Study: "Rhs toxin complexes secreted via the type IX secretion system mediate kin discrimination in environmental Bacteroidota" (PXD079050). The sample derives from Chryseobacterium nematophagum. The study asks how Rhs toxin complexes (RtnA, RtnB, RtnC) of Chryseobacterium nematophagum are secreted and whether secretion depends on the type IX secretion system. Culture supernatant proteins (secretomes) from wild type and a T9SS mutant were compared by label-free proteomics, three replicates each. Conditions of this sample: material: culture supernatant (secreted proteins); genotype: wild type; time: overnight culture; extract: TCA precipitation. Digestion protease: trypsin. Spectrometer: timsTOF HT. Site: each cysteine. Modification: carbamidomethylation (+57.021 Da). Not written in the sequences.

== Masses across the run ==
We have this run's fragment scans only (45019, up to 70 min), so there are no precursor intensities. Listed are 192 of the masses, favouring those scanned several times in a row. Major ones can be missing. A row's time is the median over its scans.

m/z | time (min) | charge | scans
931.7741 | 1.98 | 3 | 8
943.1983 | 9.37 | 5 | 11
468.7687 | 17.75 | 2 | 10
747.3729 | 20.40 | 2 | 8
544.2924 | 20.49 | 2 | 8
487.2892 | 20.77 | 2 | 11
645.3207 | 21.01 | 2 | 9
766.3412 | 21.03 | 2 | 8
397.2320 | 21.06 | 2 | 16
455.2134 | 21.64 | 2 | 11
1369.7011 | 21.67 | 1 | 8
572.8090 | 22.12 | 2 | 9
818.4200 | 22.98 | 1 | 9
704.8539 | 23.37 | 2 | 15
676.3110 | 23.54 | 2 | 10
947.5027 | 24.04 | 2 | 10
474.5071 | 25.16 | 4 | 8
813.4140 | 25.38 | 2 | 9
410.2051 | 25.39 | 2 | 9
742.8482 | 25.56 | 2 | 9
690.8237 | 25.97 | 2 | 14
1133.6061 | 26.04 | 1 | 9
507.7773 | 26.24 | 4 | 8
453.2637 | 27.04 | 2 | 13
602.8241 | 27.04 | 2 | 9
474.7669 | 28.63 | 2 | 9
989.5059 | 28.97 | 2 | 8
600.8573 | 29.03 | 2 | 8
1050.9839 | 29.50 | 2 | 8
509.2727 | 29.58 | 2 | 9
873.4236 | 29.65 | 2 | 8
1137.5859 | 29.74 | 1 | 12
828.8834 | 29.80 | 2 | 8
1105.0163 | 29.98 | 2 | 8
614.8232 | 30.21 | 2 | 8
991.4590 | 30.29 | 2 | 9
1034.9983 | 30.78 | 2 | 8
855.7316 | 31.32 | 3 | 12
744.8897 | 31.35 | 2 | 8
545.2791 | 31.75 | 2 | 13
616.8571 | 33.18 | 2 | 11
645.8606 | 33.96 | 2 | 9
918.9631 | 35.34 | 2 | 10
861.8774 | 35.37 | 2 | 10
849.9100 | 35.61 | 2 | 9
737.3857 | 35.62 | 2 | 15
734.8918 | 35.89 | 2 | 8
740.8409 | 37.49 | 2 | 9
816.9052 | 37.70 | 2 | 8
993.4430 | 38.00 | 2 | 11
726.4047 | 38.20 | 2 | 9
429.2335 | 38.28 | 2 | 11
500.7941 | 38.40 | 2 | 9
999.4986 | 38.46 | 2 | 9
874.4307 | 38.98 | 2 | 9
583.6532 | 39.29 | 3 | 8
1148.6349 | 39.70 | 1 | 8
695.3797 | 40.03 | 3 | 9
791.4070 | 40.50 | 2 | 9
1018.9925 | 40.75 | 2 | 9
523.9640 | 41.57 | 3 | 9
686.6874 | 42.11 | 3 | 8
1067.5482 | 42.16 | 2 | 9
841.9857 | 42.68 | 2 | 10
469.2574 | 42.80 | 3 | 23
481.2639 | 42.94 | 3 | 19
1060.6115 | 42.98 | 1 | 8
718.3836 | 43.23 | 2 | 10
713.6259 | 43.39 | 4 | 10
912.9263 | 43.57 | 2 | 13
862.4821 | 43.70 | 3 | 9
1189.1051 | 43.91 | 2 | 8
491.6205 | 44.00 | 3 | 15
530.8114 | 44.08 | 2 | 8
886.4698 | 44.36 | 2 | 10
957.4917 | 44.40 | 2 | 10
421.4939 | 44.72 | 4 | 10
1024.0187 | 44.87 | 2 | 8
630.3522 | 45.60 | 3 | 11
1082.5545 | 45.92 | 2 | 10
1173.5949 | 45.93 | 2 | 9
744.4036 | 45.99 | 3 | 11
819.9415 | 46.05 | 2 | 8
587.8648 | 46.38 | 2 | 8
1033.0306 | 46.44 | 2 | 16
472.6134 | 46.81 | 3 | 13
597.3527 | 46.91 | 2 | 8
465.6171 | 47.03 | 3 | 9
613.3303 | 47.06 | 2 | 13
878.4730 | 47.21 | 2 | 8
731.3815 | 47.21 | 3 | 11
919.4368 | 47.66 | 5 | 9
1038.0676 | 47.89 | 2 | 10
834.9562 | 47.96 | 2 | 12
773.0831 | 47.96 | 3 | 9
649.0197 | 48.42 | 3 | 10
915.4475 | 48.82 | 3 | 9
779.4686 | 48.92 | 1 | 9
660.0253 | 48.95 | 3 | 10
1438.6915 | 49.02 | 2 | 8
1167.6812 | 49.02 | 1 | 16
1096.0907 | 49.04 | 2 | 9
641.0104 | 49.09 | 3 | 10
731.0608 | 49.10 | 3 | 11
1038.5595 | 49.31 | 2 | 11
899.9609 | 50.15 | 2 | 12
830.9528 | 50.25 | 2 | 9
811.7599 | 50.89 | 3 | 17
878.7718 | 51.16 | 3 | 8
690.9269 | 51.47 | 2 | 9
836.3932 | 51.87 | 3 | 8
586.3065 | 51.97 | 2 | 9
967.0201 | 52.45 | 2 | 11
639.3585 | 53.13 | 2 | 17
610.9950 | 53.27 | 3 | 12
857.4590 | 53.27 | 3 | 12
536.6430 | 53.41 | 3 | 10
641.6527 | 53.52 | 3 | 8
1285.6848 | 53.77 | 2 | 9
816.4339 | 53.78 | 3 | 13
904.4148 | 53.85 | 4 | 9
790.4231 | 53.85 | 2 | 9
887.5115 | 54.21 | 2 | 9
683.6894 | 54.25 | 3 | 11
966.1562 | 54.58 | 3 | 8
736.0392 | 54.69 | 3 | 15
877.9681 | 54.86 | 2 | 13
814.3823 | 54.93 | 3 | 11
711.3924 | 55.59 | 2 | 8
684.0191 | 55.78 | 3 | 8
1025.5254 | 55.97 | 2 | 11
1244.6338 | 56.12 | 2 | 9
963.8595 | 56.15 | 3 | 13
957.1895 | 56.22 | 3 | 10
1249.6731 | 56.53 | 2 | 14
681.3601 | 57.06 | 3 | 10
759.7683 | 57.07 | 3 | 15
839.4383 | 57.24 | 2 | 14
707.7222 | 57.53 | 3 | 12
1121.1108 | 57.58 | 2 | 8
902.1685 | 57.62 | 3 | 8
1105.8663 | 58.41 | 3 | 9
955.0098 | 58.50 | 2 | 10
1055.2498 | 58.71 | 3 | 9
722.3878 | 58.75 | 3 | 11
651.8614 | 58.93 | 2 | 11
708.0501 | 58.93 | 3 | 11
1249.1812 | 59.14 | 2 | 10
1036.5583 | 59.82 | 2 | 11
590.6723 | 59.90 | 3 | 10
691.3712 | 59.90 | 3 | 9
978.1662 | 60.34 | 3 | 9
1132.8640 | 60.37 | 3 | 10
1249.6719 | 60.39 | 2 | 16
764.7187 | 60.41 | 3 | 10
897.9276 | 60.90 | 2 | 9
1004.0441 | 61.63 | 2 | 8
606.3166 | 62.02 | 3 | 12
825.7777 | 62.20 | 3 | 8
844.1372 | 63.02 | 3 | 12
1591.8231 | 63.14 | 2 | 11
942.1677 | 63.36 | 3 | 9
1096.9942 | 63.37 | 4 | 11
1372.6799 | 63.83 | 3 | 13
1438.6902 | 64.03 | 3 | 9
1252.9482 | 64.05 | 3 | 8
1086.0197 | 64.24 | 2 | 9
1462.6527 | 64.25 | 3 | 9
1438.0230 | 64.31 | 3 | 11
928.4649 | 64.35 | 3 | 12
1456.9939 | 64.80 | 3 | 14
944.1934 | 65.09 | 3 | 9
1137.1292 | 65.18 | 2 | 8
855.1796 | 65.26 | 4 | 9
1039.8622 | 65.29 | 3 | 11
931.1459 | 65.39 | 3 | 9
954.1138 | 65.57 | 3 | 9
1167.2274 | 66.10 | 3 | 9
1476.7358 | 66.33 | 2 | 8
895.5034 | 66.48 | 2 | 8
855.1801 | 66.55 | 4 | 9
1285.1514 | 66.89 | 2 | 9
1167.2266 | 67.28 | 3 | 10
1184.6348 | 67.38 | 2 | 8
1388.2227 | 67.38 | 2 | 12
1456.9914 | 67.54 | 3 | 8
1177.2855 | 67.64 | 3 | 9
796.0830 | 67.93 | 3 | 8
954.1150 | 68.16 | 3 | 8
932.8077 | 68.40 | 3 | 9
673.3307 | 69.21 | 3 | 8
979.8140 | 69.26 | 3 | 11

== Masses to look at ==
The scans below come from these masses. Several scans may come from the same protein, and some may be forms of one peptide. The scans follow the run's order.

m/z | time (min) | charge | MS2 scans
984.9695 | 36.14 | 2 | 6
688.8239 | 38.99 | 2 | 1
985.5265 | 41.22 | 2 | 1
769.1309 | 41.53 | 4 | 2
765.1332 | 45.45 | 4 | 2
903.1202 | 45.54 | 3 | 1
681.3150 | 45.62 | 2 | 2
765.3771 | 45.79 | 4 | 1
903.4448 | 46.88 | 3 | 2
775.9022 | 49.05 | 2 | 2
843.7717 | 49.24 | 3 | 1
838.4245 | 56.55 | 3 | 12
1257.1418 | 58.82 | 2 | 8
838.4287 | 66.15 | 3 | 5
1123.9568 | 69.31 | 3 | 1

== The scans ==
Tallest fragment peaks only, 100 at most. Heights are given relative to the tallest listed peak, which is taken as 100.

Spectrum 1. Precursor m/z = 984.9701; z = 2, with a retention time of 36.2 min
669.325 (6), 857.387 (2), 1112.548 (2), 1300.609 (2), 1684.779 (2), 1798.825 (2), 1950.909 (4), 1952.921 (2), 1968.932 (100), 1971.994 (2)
Fragment ions:
mz,ion
1968.932,precursor
669.325,y5
857.387,y7
1300.609,b12
1684.779,y14
1798.825,y15
1112.548,b10
Best match: AVNHGTYQQIGMPFYDK
How sure: 90%

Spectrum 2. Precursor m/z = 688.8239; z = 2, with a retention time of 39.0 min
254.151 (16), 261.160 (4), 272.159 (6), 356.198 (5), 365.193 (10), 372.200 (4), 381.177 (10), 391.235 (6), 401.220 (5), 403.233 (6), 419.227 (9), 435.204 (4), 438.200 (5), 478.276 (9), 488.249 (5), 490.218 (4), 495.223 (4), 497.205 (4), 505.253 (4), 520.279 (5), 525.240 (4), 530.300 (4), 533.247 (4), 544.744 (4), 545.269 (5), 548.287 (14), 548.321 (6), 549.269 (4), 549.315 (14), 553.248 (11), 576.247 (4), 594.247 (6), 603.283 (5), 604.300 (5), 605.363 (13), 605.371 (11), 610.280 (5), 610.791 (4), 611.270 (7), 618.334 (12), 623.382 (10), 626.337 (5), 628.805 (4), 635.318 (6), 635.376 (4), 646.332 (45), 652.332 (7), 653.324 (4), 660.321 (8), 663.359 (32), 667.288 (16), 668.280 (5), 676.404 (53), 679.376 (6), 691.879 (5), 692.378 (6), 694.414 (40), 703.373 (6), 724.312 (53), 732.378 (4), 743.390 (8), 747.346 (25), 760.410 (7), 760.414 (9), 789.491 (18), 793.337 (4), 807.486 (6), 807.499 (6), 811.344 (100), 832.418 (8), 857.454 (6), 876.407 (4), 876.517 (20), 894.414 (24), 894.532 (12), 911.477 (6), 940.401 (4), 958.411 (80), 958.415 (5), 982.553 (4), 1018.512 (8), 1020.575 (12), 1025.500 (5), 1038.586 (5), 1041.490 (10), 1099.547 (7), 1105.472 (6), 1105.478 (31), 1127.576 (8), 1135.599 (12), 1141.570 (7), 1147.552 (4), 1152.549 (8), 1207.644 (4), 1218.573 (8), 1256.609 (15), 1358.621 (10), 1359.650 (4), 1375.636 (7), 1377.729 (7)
Fragment ions:
mz,ion
811.344,y8
958.411,y9
724.312,y7
1105.478,y10
747.346,y8-CH4SO
894.414,y9-CH4SO
254.151,b3-H2O
667.288,y6
548.287,b5-H2O
553.248,y4
419.227,b4
660.321,y12 2+
1218.573,y11
635.318,b6-H2O
391.235,a4
272.159,b3
610.280,y5
401.220,b4-H2O
940.401,y9-H2O
653.324,b6
793.337,y8-H2O
Best match: GTLFFSGGGM(+15.99)QMK
How sure: 50%
Not ruled out: GTLFFSGGGMQM(+15.99)K, probability 45%
These differ only in where the modification sits.
Probably mixed in: NIESVEVIDGSGR [z=2] - y6 604.300, y7 703.373, y8 832.418, y10 1018.512, y11 1147.552

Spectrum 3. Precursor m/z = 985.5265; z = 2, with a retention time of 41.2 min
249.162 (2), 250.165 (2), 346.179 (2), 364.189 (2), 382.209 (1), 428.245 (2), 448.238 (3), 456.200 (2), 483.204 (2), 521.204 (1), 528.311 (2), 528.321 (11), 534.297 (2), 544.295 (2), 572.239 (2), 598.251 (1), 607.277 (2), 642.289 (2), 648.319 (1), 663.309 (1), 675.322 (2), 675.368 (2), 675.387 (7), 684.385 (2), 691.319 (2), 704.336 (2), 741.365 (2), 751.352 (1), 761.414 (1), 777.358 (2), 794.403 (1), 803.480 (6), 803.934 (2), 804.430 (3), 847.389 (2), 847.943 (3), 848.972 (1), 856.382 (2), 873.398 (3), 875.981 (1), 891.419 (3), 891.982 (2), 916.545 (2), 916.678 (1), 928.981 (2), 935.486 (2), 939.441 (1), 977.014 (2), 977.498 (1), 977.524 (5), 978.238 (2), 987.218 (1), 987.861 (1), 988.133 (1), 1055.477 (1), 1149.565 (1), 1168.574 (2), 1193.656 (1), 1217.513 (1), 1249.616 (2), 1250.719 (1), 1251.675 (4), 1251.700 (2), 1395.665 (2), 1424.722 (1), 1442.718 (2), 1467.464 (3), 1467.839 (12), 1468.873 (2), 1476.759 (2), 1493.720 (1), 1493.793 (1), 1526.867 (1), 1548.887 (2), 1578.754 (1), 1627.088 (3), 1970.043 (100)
Fragment ions:
mz,ion
1970.043,precursor
675.387,y6
803.480,y7
891.419,b8
873.398,b8-H2O
528.311,y5
364.189,b3
928.981,y16 2+
1476.759,y13-NH3
1442.718,b12
346.179,b3-H2O
249.162,a2
803.934,y14 2+
916.545,y8
977.014,precursor-NH3 2+
1493.793,y13
1424.722,b12-H2O
1149.565,b10-H2O
1193.656,y10
Best match: IYSINEGNYIKFPQGVK
How sure: 99%

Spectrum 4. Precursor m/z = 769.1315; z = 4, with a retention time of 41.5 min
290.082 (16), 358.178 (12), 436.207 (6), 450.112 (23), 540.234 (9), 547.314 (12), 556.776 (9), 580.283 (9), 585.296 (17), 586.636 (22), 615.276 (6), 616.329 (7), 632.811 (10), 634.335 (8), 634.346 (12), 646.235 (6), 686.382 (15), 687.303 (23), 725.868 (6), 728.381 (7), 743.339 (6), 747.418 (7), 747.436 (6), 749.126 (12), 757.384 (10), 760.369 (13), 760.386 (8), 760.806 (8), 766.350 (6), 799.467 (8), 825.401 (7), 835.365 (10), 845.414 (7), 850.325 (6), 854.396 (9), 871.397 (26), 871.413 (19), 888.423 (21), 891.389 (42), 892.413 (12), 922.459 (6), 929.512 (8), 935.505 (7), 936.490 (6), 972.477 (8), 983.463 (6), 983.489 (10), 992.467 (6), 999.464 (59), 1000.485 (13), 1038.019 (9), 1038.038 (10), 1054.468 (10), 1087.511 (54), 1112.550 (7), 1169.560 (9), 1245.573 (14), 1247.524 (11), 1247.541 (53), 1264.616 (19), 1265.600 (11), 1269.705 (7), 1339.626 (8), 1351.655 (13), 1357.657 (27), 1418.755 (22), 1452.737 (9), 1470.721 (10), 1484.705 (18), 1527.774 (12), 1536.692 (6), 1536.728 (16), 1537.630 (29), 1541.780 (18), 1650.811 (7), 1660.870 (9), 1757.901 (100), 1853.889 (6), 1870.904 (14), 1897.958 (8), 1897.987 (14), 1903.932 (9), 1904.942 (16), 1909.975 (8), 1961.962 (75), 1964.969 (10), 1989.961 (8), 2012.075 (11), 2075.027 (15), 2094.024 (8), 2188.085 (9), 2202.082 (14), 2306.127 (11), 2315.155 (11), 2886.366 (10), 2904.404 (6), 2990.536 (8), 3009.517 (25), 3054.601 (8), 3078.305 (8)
Fragment ions:
mz,ion
1757.901,y16
1961.962,y18
999.464,b9
586.636,y16 3+
871.413,b8
585.296,b11 2+
1904.942,y17
2075.027,y19
547.314,y5
2886.366,y26-NH3
757.384,y14 2+
854.396,b8-NH3
1660.870,y15
556.776,b10 2+
1038.019,y19 2+
1169.560,b11
580.283,b6
1897.958,y18-CH4SO
634.335,y6
972.477,y18-H2O 2+
935.505,y9
616.329,y6-H2O
747.418,y7
1112.550,b10
743.339,b7
436.207,b8 2+
Best match: AVNHGTYQQIGM(+15.99)PFYDKTASTLSTELGK
How sure: 90%

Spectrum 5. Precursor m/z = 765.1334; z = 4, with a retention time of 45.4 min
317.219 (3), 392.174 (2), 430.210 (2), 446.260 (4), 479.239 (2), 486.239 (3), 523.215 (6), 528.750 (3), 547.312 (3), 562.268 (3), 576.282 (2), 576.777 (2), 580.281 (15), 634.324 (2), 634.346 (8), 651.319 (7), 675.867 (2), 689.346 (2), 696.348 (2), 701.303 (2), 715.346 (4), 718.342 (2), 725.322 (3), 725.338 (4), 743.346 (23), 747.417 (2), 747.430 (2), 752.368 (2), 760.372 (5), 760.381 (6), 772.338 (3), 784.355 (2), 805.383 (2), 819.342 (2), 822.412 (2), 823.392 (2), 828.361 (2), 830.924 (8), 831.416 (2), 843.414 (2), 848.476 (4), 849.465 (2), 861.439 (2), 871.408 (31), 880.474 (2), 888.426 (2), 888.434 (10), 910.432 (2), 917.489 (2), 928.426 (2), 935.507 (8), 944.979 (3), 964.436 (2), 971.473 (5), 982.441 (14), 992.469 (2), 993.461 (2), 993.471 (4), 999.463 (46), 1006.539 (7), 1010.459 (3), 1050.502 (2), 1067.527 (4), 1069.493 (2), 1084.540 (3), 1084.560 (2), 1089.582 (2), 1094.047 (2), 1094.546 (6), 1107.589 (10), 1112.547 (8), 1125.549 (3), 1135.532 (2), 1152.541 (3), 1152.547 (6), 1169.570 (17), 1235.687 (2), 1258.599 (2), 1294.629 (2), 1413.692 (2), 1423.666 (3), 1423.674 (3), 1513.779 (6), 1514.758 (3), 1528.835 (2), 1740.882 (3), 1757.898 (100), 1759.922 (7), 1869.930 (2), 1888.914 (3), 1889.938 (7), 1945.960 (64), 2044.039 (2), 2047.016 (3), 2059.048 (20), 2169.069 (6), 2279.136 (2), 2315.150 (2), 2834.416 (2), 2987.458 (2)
Compared with scan 4, this peptide measures about 15.99 Da lighter. Recurring here: scan 4's b9, b10, b11, y5, y6, y7, y9 and y16. Moved by the same mass: scan 4's y17 to 1888.914, y18 to 1945.960, y19 to 2059.048.
Fragment ions:
mz,ion
1757.898,y16
1945.960,y18
999.463,b9
871.408,b8
743.346,b7
2059.048,y19
1169.570,b11
580.281,b6
982.441,b9-NH3
1107.589,y11
935.507,y9
1112.547,b10
634.346,y6
830.924,y15 2+
1006.539,y10
651.319,internal-PFYDK
1094.546,b10-H2O
2169.069,y20-H2O
1513.779,y14
971.473,a9
725.338,b7-H2O
446.260,y4
848.476,y8
1740.882,y16-NH3
562.268,b6-H2O
1152.541,b11-NH3
944.979,y17 2+
547.312,y5
1888.914,y17
317.219,y3
1235.687,y12
822.412,y15-NH3 2+
843.414,a8
1089.582,y11-H2O
576.282,b11-H2O 2+
479.239,b5
430.210,internal-QIGM
1094.047,y20 2+
752.368,internal-PFYDKT
576.777,b11-NH3 2+
1084.560,a10
675.867,y13 2+
917.489,y9-H2O
747.430,y7
2315.150,y21
Best match: AVNHGTYQQIGMPFYDKTASTLSTELGK
How sure: 99%

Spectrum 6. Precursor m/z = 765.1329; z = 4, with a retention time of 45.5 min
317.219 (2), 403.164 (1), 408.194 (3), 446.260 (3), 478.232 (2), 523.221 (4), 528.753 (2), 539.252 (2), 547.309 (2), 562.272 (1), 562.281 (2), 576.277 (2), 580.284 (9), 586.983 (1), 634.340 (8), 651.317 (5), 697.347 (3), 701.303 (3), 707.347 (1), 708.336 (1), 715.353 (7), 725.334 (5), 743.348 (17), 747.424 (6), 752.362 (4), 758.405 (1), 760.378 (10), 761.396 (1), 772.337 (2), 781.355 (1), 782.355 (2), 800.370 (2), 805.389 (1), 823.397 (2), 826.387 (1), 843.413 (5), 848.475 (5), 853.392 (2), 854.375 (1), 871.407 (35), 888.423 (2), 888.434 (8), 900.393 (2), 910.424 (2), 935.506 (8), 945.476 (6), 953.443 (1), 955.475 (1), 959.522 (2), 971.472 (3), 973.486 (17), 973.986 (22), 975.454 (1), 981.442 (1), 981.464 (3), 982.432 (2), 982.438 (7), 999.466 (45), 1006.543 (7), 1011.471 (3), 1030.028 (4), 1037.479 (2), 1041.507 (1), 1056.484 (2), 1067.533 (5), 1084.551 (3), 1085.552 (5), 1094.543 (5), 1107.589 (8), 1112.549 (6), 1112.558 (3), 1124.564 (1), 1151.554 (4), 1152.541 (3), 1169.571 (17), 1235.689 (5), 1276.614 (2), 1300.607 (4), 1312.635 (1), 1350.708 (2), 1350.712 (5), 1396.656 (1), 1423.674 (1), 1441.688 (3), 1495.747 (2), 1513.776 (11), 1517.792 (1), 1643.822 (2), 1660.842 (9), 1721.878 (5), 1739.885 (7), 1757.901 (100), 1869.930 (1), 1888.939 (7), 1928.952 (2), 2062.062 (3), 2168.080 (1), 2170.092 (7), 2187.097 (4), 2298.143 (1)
The same precursor as scan 5 and at about the same time. The peaks in common include that scan's y8, y9, y10, y11, y12, y14, y16 and y17.
Fragment ions:
mz,ion
1757.901,y16
999.466,b9
871.407,b8
973.986,y18 2+ isotope
1169.571,b11
743.348,b7
973.486,y18 2+
1513.776,y14
1660.842,y15
580.284,b6
634.340,y6
935.506,y9
1107.589,y11
1888.939,y17
1739.885,y16-H2O
715.353,a7
2170.092,y20-NH3
982.438,b9-NH3
1006.543,y10
1112.549,b10
747.424,y7
848.475,y8
725.334,b7-H2O
843.413,a8
1094.543,b10-H2O
1235.689,y12
651.317,internal-PFYDK
1350.712,y13
1030.028,y19 2+
1300.607,b12
2187.097,y20
1151.554,b11-H2O
752.362,internal-PFYDKT
523.221,internal-PFYD
971.472,a9
408.194,internal-PFY
1084.551,a10
1152.541,b11-NH3
446.260,y4
547.309,y5
317.219,y3
853.392,b8-H2O
1643.822,y15-NH3
708.336,b19 3+
2298.143,y21-NH3
854.375,b8-NH3
562.272,b6-H2O
Best match: AVNHGTYQQIGMPFYDKTASTLSTELGK
How sure: 99%

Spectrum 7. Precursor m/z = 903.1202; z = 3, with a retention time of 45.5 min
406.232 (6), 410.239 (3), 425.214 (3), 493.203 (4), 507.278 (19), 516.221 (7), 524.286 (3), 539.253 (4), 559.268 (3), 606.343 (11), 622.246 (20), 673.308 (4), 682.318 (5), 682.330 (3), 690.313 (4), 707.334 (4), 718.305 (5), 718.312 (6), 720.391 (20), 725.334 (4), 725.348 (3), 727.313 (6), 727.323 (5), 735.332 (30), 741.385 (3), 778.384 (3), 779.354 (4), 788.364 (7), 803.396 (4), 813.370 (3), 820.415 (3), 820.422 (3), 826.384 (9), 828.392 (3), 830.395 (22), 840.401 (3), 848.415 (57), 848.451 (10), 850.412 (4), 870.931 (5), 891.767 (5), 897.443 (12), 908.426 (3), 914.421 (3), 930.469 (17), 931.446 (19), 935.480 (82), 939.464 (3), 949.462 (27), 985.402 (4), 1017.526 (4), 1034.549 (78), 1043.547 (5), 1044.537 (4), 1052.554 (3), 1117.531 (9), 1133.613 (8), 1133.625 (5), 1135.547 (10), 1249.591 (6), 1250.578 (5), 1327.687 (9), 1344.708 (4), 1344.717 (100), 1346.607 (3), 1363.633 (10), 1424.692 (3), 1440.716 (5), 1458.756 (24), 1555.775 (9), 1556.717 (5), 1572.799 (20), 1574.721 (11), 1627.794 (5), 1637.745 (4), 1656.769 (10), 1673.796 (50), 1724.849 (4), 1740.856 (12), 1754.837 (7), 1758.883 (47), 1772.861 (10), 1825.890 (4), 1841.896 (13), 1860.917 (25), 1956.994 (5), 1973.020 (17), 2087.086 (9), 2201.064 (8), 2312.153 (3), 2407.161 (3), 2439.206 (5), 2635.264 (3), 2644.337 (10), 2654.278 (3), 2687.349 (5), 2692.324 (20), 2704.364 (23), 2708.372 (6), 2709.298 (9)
Fragment ions:
mz,ion
935.480,y9
1034.549,y10
848.415,b7
1673.796,b14
1758.883,y16
735.332,b6
949.462,b8
1458.756,y14
830.395,b7-H2O
622.246,b5
1572.799,y15
720.391,y7
931.446,b8-H2O
507.278,y5
1973.020,y18
930.469,y17 2+
1841.896,b16-H2O
1740.856,y16-H2O
897.443,precursor-NH3 3+
1574.721,b13
606.343,y6
1135.547,b9
1772.861,b15
1363.633,b11
848.451,y8
1656.769,b14-NH3
1327.687,y13-NH3
1117.531,b9-H2O
1555.775,y15-NH3
1133.613,y11
2201.064,b19
1754.837,b15-H2O
516.221,internal-TWNN
1249.591,b10
406.232,y4
1043.547,y19 2+
870.931,y16-H2O 2+
718.305,b6-NH3
1556.717,b13-H2O
2439.206,y22-H2O
1344.708,y13
707.334,a6
493.203,b4
1017.526,y10-NH3
425.214,internal-NPNV
778.384,y15-NH3 2+
2312.153,y21-NH3
1346.607,b11-NH3
410.239,internal-PNVV
820.422,a7
Best match: YSQNELLTWNNPNVVSQNVTTASK
How sure: 99%

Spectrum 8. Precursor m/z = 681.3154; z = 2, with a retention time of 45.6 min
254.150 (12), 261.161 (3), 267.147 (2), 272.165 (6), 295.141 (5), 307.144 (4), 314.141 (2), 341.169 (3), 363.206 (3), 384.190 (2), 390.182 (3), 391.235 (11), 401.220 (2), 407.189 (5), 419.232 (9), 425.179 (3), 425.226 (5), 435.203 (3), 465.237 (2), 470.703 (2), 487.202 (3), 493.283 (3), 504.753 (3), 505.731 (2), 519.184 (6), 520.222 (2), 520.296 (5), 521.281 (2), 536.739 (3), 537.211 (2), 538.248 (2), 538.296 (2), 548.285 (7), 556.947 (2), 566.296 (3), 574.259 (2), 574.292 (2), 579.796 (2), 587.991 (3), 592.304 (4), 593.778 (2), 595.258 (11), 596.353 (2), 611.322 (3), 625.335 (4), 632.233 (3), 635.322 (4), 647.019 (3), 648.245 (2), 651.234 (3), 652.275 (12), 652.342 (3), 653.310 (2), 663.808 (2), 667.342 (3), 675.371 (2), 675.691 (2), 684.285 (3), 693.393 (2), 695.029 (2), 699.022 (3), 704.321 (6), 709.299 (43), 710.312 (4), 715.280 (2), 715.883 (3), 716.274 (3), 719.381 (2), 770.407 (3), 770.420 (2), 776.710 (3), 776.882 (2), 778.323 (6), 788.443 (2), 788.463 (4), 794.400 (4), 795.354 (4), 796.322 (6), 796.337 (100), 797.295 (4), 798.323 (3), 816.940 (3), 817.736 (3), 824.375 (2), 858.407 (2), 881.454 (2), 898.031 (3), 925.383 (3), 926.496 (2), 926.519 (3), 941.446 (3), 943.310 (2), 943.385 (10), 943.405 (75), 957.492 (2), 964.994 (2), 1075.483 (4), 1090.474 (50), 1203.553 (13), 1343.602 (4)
Fragment ions:
mz,ion
796.337,y8
943.405,y9
1090.474,y10
709.299,y7
1203.553,y11
652.275,y6
254.150,b3-H2O
391.235,a4
595.258,y5
419.232,b4
548.285,b5-H2O
272.165,b3
778.323,y8-H2O
407.189,y3
635.322,b6-H2O
925.383,y9-H2O
566.296,b5
261.161,internal-LF
536.739,y10-H2O 2+
520.222,y4-H2O
401.220,b4-H2O
593.778,y11-NH3 2+
Best match: GTLFFSGGGMQ(+0.98)MK
How sure: 95%

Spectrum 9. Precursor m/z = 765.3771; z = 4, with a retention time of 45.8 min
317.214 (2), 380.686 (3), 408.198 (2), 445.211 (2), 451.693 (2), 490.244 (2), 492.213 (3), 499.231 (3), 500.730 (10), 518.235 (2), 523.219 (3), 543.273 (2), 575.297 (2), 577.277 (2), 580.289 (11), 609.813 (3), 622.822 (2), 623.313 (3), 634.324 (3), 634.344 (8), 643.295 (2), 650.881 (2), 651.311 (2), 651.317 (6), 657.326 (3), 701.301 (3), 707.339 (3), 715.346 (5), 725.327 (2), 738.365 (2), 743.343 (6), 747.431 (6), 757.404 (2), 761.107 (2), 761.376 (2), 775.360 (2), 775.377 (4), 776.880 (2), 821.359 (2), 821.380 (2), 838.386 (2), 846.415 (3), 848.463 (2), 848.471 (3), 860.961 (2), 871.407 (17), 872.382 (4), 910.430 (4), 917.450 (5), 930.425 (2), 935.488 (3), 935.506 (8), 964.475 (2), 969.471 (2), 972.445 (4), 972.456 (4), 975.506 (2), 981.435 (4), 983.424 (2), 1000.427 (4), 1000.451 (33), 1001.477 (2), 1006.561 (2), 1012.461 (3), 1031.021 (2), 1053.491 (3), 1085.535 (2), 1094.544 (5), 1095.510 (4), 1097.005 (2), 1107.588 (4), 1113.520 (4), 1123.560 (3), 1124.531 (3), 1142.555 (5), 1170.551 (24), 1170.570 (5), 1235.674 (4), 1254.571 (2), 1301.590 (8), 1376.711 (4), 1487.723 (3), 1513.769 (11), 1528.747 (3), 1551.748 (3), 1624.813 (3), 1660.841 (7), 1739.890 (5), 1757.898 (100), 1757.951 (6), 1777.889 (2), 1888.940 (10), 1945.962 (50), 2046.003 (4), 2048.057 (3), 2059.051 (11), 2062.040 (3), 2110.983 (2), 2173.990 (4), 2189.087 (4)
Compared with scan 5, this peptide measures about 0.97 Da heavier. The peaks in common include that scan's y10, y11, y12, y14, y16, y17, y18 and y19. Shifted by that mass, divided by the ion's charge: scan 5's b9 to 1000.451, b10 to 1113.520, b11 to 1170.551, y20 2+ to 1094.544.
Fragment ions:
mz,ion
1757.898,y16
1945.962,y18
1000.451,b9
1170.551,b11
871.407,b8
1513.769,y14
2059.051,y19
580.289,b6
500.730,b9 2+
1888.940,y17
634.344,y6
1301.590,b12
935.506,y9
1660.841,y15
747.431,y7
743.343,b7
651.317,internal-PFYDK
1142.555,a11
1094.544,y20 2+
1739.890,y16-H2O
1107.588,y11
972.456,a9
1113.520,b10
1235.674,y12
1095.510,b10-H2O
492.213,b9-NH3 2+
848.471,y8
523.219,internal-PFYD
1053.491,b19-H2O 2+
577.277,b11-NH3 2+
757.404,y14 2+
983.424,b9-NH3
964.475,y18-H2O 2+
1006.561,y10
1085.535,y20-H2O 2+
408.198,internal-VNHG
317.214,y3
651.311,b12 2+
761.107,precursor-NH3 4+
725.327,b7-H2O
1097.005,b20-H2O 2+
Best match: AVNHGTYQQ(+0.98)IGMPFYDKTASTLSTELGK
How sure: 98%

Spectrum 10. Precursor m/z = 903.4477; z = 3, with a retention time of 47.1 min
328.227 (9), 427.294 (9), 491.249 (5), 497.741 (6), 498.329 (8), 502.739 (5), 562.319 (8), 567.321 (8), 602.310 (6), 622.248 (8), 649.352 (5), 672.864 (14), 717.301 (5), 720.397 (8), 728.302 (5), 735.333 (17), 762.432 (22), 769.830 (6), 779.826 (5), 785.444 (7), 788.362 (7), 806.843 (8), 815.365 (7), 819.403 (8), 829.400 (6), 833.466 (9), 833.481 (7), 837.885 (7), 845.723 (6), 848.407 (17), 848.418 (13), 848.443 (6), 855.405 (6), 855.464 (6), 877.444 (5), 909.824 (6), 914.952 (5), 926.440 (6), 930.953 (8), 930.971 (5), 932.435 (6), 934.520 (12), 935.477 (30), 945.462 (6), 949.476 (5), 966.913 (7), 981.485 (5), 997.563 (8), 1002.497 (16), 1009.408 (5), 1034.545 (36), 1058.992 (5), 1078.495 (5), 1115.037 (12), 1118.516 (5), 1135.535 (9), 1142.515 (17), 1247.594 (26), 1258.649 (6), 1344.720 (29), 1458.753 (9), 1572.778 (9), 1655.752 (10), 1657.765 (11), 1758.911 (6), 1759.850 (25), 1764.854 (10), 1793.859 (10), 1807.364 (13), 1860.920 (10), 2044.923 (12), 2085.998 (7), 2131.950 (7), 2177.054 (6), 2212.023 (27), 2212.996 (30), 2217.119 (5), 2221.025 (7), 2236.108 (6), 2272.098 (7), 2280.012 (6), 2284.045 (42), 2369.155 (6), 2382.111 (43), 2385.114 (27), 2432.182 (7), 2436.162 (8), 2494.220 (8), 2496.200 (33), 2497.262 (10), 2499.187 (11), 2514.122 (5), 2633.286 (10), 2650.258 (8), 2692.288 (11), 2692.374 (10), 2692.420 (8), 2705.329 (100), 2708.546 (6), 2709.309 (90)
Compared with scan 7, this peptide measures about 0.98 Da heavier. The peaks in common include scan 7's b8, b9, y7, y8, y9, y10, y13 and y14. Moved by the same mass, divided by the ion's charge: scan 7's y16 to 1759.850, y17 2+ to 930.953.
Fragment ions:
mz,ion
1034.545,y10
935.477,y9
1344.720,y13
1759.850,y16
735.333,b6
672.864,y13 2+
848.418,b7
1657.765,b14-NH3
1860.920,y17
328.227,internal-LLT
1135.535,b9
1458.753,y14
720.397,y7
622.248,b5
930.953,y17 2+
567.321,y11 2+
932.435,b8-NH3
848.443,y8
1118.516,b9-NH3
949.476,b8
Best match: YSQNELLTWN(+0.98)NPNVVSQNVTTASK
How sure: 65%
Not ruled out: YSQNELLTWNN(+0.98)PNVVSQNVTTASK, probability 25%
These differ only in where the modification sits.

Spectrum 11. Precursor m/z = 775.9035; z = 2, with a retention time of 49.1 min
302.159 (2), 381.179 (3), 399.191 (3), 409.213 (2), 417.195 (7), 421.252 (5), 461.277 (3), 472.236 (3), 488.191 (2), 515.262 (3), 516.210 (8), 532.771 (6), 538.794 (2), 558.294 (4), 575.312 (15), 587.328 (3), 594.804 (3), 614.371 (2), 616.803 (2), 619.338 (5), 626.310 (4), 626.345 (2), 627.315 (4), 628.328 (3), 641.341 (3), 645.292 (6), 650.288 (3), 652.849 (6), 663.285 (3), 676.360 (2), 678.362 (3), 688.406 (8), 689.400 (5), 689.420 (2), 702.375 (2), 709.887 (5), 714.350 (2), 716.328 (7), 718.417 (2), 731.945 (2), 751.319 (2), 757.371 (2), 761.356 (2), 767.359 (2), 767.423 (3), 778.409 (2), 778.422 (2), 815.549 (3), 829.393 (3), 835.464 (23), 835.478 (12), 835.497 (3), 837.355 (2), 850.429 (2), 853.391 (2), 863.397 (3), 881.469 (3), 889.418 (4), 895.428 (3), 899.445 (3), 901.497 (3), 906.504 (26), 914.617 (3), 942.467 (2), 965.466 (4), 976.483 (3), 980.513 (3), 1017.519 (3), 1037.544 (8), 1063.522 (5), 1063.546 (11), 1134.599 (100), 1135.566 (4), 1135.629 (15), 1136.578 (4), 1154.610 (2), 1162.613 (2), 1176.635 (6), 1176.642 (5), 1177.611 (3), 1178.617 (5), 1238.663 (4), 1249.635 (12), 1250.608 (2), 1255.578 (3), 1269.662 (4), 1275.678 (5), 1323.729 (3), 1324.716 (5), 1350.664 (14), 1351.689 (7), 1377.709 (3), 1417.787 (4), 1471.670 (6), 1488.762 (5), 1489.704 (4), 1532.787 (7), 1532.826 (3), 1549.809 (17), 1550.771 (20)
Fragment ions:
mz,ion
1134.599,y10
906.504,y8
835.464,y7
575.312,y5
1350.664,y12
1249.635,y11
1037.544,y9
688.406,y6
716.328,b7
417.195,b4
645.292,b6
558.294,y5-NH3
976.483,b9
461.277,y4
399.191,b4-H2O
863.397,b8
616.803,y11-NH3 2+
Best match: SITDPMAFINTNVK
How sure: 99%

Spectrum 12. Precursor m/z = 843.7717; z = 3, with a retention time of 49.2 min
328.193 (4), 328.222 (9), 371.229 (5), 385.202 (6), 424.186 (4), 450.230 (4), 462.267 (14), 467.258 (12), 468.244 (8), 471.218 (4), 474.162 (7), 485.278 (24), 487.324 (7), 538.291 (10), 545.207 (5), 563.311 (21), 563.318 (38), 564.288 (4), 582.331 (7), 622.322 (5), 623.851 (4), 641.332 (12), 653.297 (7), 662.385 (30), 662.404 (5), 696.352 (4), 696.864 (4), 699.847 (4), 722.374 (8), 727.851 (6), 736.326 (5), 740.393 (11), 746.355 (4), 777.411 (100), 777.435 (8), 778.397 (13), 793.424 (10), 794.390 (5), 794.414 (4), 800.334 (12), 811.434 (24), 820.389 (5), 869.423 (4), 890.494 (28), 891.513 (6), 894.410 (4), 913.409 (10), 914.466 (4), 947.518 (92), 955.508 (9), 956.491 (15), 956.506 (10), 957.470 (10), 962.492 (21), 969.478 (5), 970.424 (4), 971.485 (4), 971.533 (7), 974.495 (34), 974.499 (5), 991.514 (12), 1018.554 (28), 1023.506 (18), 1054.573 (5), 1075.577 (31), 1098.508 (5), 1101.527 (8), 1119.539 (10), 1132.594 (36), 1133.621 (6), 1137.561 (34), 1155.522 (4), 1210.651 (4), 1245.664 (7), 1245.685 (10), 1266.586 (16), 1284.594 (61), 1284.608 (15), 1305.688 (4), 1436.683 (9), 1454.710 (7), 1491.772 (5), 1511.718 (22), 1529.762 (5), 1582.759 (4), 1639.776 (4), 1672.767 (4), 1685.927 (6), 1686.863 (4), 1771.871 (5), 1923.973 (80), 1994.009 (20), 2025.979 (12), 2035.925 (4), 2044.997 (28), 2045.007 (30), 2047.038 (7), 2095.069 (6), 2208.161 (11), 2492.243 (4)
Fragment ions:
mz,ion
777.411,y7
947.518,y9
1284.594,b12
563.318,y5
1132.594,y12
1137.561,b11
974.495,b10
1075.577,y11
662.385,y6
2044.997,y20
890.494,y8
1018.554,y10
811.434,b9
485.278,b5
1511.718,b15
1266.586,b12-H2O
956.491,b10-H2O
462.267,y4
778.397,y15 2+
467.258,b5-H2O
740.393,b8
1245.685,y13
793.424,b9-H2O
957.470,b10-NH3
538.291,y11 2+
1119.539,b11-H2O
1436.683,b14-H2O
722.374,b8-H2O
468.244,b5-NH3
582.331,b6
1454.710,b14
653.297,internal-PGTAYY
371.229,b4
545.207,internal-AYYM(+15.99)
622.322,b7-NH3
1771.871,y17-H2O
1582.759,b16
696.864,y14 2+
1639.776,b17
794.414,b9-NH3
Best match: LGVTNPGTAYYM(+15.99)LGGAGLDVTSVTR
How sure: 90%

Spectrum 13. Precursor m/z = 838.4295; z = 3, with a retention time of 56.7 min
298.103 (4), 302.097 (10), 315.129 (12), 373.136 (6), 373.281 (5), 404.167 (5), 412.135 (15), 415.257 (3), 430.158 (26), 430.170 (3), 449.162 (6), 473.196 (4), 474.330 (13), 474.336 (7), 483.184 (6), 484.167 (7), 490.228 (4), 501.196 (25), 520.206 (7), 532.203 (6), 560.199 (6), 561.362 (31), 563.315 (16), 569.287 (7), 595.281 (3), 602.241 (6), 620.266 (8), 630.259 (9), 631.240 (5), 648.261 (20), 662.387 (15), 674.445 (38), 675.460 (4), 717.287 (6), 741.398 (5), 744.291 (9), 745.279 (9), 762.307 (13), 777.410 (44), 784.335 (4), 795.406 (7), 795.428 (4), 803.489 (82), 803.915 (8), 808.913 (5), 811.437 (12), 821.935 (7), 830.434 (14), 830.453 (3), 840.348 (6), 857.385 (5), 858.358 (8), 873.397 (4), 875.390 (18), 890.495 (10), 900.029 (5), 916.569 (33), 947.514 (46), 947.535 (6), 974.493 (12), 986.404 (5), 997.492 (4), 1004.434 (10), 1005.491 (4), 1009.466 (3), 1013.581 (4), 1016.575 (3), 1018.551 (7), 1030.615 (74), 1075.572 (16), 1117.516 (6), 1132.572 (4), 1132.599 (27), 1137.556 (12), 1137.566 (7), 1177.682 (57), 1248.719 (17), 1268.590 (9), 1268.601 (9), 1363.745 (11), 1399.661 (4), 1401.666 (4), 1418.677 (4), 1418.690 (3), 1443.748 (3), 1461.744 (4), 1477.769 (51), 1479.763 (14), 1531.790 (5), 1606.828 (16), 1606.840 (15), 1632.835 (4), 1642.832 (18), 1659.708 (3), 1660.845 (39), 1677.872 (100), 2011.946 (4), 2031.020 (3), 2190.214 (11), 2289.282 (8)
Relative to scan 12, the neutral mass is about 16.03 Da lighter. Recurring here: scan 12's y5, y6, y7, y8, y9, y10, y11 and y12.
Fragment ions:
mz,ion
947.514,y9
777.410,y7
1132.599,y12
563.315,y5
1075.572,y11
662.387,y6
1137.556,b11
974.493,b10
811.437,b9
890.495,y8
1268.601,b12
1018.551,y10
Best match: LGVTNPGTAYYMLGGAGLDVTSVTR
How sure: 99%

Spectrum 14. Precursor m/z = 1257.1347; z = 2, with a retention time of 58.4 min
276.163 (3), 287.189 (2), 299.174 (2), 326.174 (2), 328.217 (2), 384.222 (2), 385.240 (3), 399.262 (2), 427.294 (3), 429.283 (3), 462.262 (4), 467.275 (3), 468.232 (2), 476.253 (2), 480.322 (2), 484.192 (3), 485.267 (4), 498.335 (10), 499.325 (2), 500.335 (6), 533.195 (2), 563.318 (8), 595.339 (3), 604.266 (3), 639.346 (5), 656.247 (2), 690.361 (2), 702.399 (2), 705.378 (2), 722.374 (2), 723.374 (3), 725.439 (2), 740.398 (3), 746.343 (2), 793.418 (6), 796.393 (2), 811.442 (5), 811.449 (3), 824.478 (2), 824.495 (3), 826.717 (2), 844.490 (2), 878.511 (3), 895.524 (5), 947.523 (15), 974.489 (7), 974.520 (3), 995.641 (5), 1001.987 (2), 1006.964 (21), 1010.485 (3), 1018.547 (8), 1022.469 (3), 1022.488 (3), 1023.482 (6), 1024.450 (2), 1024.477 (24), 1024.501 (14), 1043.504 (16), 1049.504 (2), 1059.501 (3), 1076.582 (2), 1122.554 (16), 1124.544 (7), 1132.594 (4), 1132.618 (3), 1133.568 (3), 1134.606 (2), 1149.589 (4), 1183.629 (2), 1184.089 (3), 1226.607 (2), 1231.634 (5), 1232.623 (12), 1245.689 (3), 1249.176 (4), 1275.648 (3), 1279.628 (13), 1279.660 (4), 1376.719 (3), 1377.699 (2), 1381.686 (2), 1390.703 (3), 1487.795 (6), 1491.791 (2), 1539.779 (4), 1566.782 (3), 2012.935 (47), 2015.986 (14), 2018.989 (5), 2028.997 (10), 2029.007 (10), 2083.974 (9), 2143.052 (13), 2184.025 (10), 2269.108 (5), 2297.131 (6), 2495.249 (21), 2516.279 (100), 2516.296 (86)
The same neutral mass as scan 13, at another charge, but 2 min later. Shared peaks include that scan's b9, b10, y5, y9, y10 and y12.
Fragment ions:
mz,ion
1122.554,y22 2+
947.523,y9
2143.052,y21
2029.007,y20
563.318,y5
1018.547,y10
974.489,b10
793.418,b9-H2O
811.442,b9
639.346,b7
462.262,y4
485.267,b5
1132.594,y12
1539.779,y15
740.398,b8
723.374,b8-NH3
1376.719,y14
1245.689,y13
1566.782,b16
276.163,y2
722.374,b8-H2O
1381.686,b13
Best match: LGVTNPGTAYYMLGGAGLDVTSVTR
How sure: 99%

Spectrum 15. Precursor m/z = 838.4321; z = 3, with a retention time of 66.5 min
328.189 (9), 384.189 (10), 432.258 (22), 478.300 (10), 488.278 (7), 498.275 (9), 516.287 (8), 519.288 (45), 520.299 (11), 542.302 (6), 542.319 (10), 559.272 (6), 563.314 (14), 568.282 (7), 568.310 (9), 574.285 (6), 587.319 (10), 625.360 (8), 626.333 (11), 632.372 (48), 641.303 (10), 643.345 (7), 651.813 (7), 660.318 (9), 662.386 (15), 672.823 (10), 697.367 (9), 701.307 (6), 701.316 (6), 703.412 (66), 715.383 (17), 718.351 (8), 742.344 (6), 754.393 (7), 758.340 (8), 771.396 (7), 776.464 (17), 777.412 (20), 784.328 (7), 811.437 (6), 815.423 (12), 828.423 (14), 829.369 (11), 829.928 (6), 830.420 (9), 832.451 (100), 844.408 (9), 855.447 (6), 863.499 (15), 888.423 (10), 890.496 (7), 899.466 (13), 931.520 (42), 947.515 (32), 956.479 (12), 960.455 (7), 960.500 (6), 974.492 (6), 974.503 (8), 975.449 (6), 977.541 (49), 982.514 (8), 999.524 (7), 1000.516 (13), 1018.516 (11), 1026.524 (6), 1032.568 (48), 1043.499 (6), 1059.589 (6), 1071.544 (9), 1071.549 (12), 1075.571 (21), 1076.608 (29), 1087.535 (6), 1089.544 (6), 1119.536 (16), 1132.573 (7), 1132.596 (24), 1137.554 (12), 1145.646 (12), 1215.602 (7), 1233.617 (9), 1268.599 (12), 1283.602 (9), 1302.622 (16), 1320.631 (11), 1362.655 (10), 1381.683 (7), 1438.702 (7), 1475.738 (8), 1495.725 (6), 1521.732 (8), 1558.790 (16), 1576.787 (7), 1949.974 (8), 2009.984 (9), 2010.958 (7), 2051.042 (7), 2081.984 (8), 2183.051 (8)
The same precursor as scan 13, but 10 min later. Recurring here: that scan's b12, y5, y6, y7, y8, y9, y11 and y12.
Fragment ions:
mz,ion
947.515,y9
1132.596,y12
1075.571,y11
777.412,y7
1119.536,b11-H2O
662.386,y6
563.314,y5
1137.554,b11
1268.599,b12
956.479,b10-H2O
1438.702,b14
1381.683,b13
890.496,y8
811.437,b9
1495.725,b15
974.492,b10
Best match: LGVTNPGTAYYMLGGAGLDVTSVTR
How sure: 99%
Probably mixed in: VDILTTETMTNTLVNSAQVFAIK [z=3] - b3 328.189, y4 478.300, b5 542.319, y7 776.464, y8 863.499, y9 977.541, y10 1076.608, b12 1320.631

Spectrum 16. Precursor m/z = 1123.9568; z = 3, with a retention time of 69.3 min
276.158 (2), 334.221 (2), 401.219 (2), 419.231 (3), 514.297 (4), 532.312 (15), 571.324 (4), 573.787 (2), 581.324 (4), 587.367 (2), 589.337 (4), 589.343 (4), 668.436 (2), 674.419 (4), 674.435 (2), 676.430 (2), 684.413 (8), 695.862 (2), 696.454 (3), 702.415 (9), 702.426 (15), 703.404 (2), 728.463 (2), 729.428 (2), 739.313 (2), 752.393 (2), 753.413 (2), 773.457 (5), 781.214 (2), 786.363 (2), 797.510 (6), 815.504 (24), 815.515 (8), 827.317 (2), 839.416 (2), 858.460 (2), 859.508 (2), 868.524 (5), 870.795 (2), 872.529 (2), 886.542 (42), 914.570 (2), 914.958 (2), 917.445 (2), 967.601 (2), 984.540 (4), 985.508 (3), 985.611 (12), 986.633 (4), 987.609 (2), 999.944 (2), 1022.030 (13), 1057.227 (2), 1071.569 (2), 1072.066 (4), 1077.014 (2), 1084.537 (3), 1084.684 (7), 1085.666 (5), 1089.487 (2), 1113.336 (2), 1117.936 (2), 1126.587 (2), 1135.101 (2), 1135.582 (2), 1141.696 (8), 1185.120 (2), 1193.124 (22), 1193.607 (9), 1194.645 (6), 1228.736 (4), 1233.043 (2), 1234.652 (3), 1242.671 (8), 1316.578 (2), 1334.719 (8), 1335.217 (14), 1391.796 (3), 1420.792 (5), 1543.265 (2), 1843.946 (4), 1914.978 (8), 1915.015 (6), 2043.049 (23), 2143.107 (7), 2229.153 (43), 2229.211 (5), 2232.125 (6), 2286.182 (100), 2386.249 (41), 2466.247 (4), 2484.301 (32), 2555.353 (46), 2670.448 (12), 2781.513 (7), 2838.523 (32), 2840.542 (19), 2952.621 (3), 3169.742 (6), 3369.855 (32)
Fragment ions:
mz,ion
2286.182,y22
2555.353,y25
2229.153,y21
886.542,b9
3369.855,precursor
2484.301,y24
2838.523,y28
815.504,b8
2043.049,y19
1193.124,y23 2+
532.312,b5
1335.217,y26 2+ isotope
1022.030,y19 2+
2670.448,b27-H2O
985.611,b10
702.415,b7
684.413,b7-H2O
1141.696,b12
1914.978,y18
1242.671,y24 2+
1334.719,y26 2+
1084.684,b11
2781.513,y27
3169.742,y31
868.524,b9-H2O
674.419,a7
589.337,b6
571.324,b6-H2O
1072.066,y20 2+ isotope
581.324,y5
1228.736,b13
514.297,b5-H2O
1843.946,y17
419.231,b4
858.460,y16 2+
401.219,b4-H2O
1135.582,y11-H2O
1071.569,y20 2+
967.601,b10-H2O
753.413,y7
1117.936,precursor-H2O 3+
Best match: SLFAIGLLAVVGSVQAQNVLVHVDDAATTFVSK
How sure: 99%

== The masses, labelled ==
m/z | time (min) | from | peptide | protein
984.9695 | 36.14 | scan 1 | AVNHGTYQQIGMPFYDK | T9SS C-terminal target domain-containing protein (A0A3M7LCL1)
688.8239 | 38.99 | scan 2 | GTLFFSGGGM(+15.99)QMK (site uncertain) | T9SS C-terminal target domain-containing protein (A0A3M7LCL1)
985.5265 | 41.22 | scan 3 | IYSINEGNYIKFPQGVK | fbp
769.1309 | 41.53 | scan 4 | AVNHGTYQQIGM(+15.99)PFYDKTASTLSTELGK | T9SS C-terminal target domain-containing protein (A0A3M7LCL1)
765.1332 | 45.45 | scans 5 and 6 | AVNHGTYQQIGMPFYDKTASTLSTELGK | T9SS C-terminal target domain-containing protein (A0A3M7LCL1)
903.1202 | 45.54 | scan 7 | YSQNELLTWNNPNVVSQNVTTASK | T9SS C-terminal target domain-containing protein (A0A3M7LCL1)
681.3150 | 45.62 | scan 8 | GTLFFSGGGMQ(+0.98)MK | T9SS C-terminal target domain-containing protein (A0A3M7LCL1)
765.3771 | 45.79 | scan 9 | AVNHGTYQQ(+0.98)IGMPFYDKTASTLSTELGK | T9SS C-terminal target domain-containing protein (A0A3M7LCL1)
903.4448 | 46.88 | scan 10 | YSQNELLTWN(+0.98)NPNVVSQNVTTASK (site uncertain) | T9SS C-terminal target domain-containing protein (A0A3M7LCL1)
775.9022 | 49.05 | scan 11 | SITDPMAFINTNVK | rfbB
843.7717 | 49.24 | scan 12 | LGVTNPGTAYYM(+15.99)LGGAGLDVTSVTR | T9SS C-terminal target domain-containing protein (A0A3M7LCL1)
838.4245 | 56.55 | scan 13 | LGVTNPGTAYYMLGGAGLDVTSVTR | T9SS C-terminal target domain-containing protein (A0A3M7LCL1)
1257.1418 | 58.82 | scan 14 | LGVTNPGTAYYMLGGAGLDVTSVTR | T9SS C-terminal target domain-containing protein (A0A3M7LCL1)
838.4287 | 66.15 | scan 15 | LGVTNPGTAYYMLGGAGLDVTSVTR | T9SS C-terminal target domain-containing protein (A0A3M7LCL1)
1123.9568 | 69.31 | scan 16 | SLFAIGLLAVVGSVQAQNVLVHVDDAATTFVSK | T9SS C-terminal target domain-containing protein (A0A3M7LCL1)

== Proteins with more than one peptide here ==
- Scans 1, 2, 4, 5, 6, 7, 8, 9, 10, 12, 13, 14, 15 and 16: 6 peptides of T9SS C-terminal target domain-containing protein (D1632_04700, A0A3M7LCL1). These scans cover residues 4-49, 138-165 and 172-220 of its 653 residues.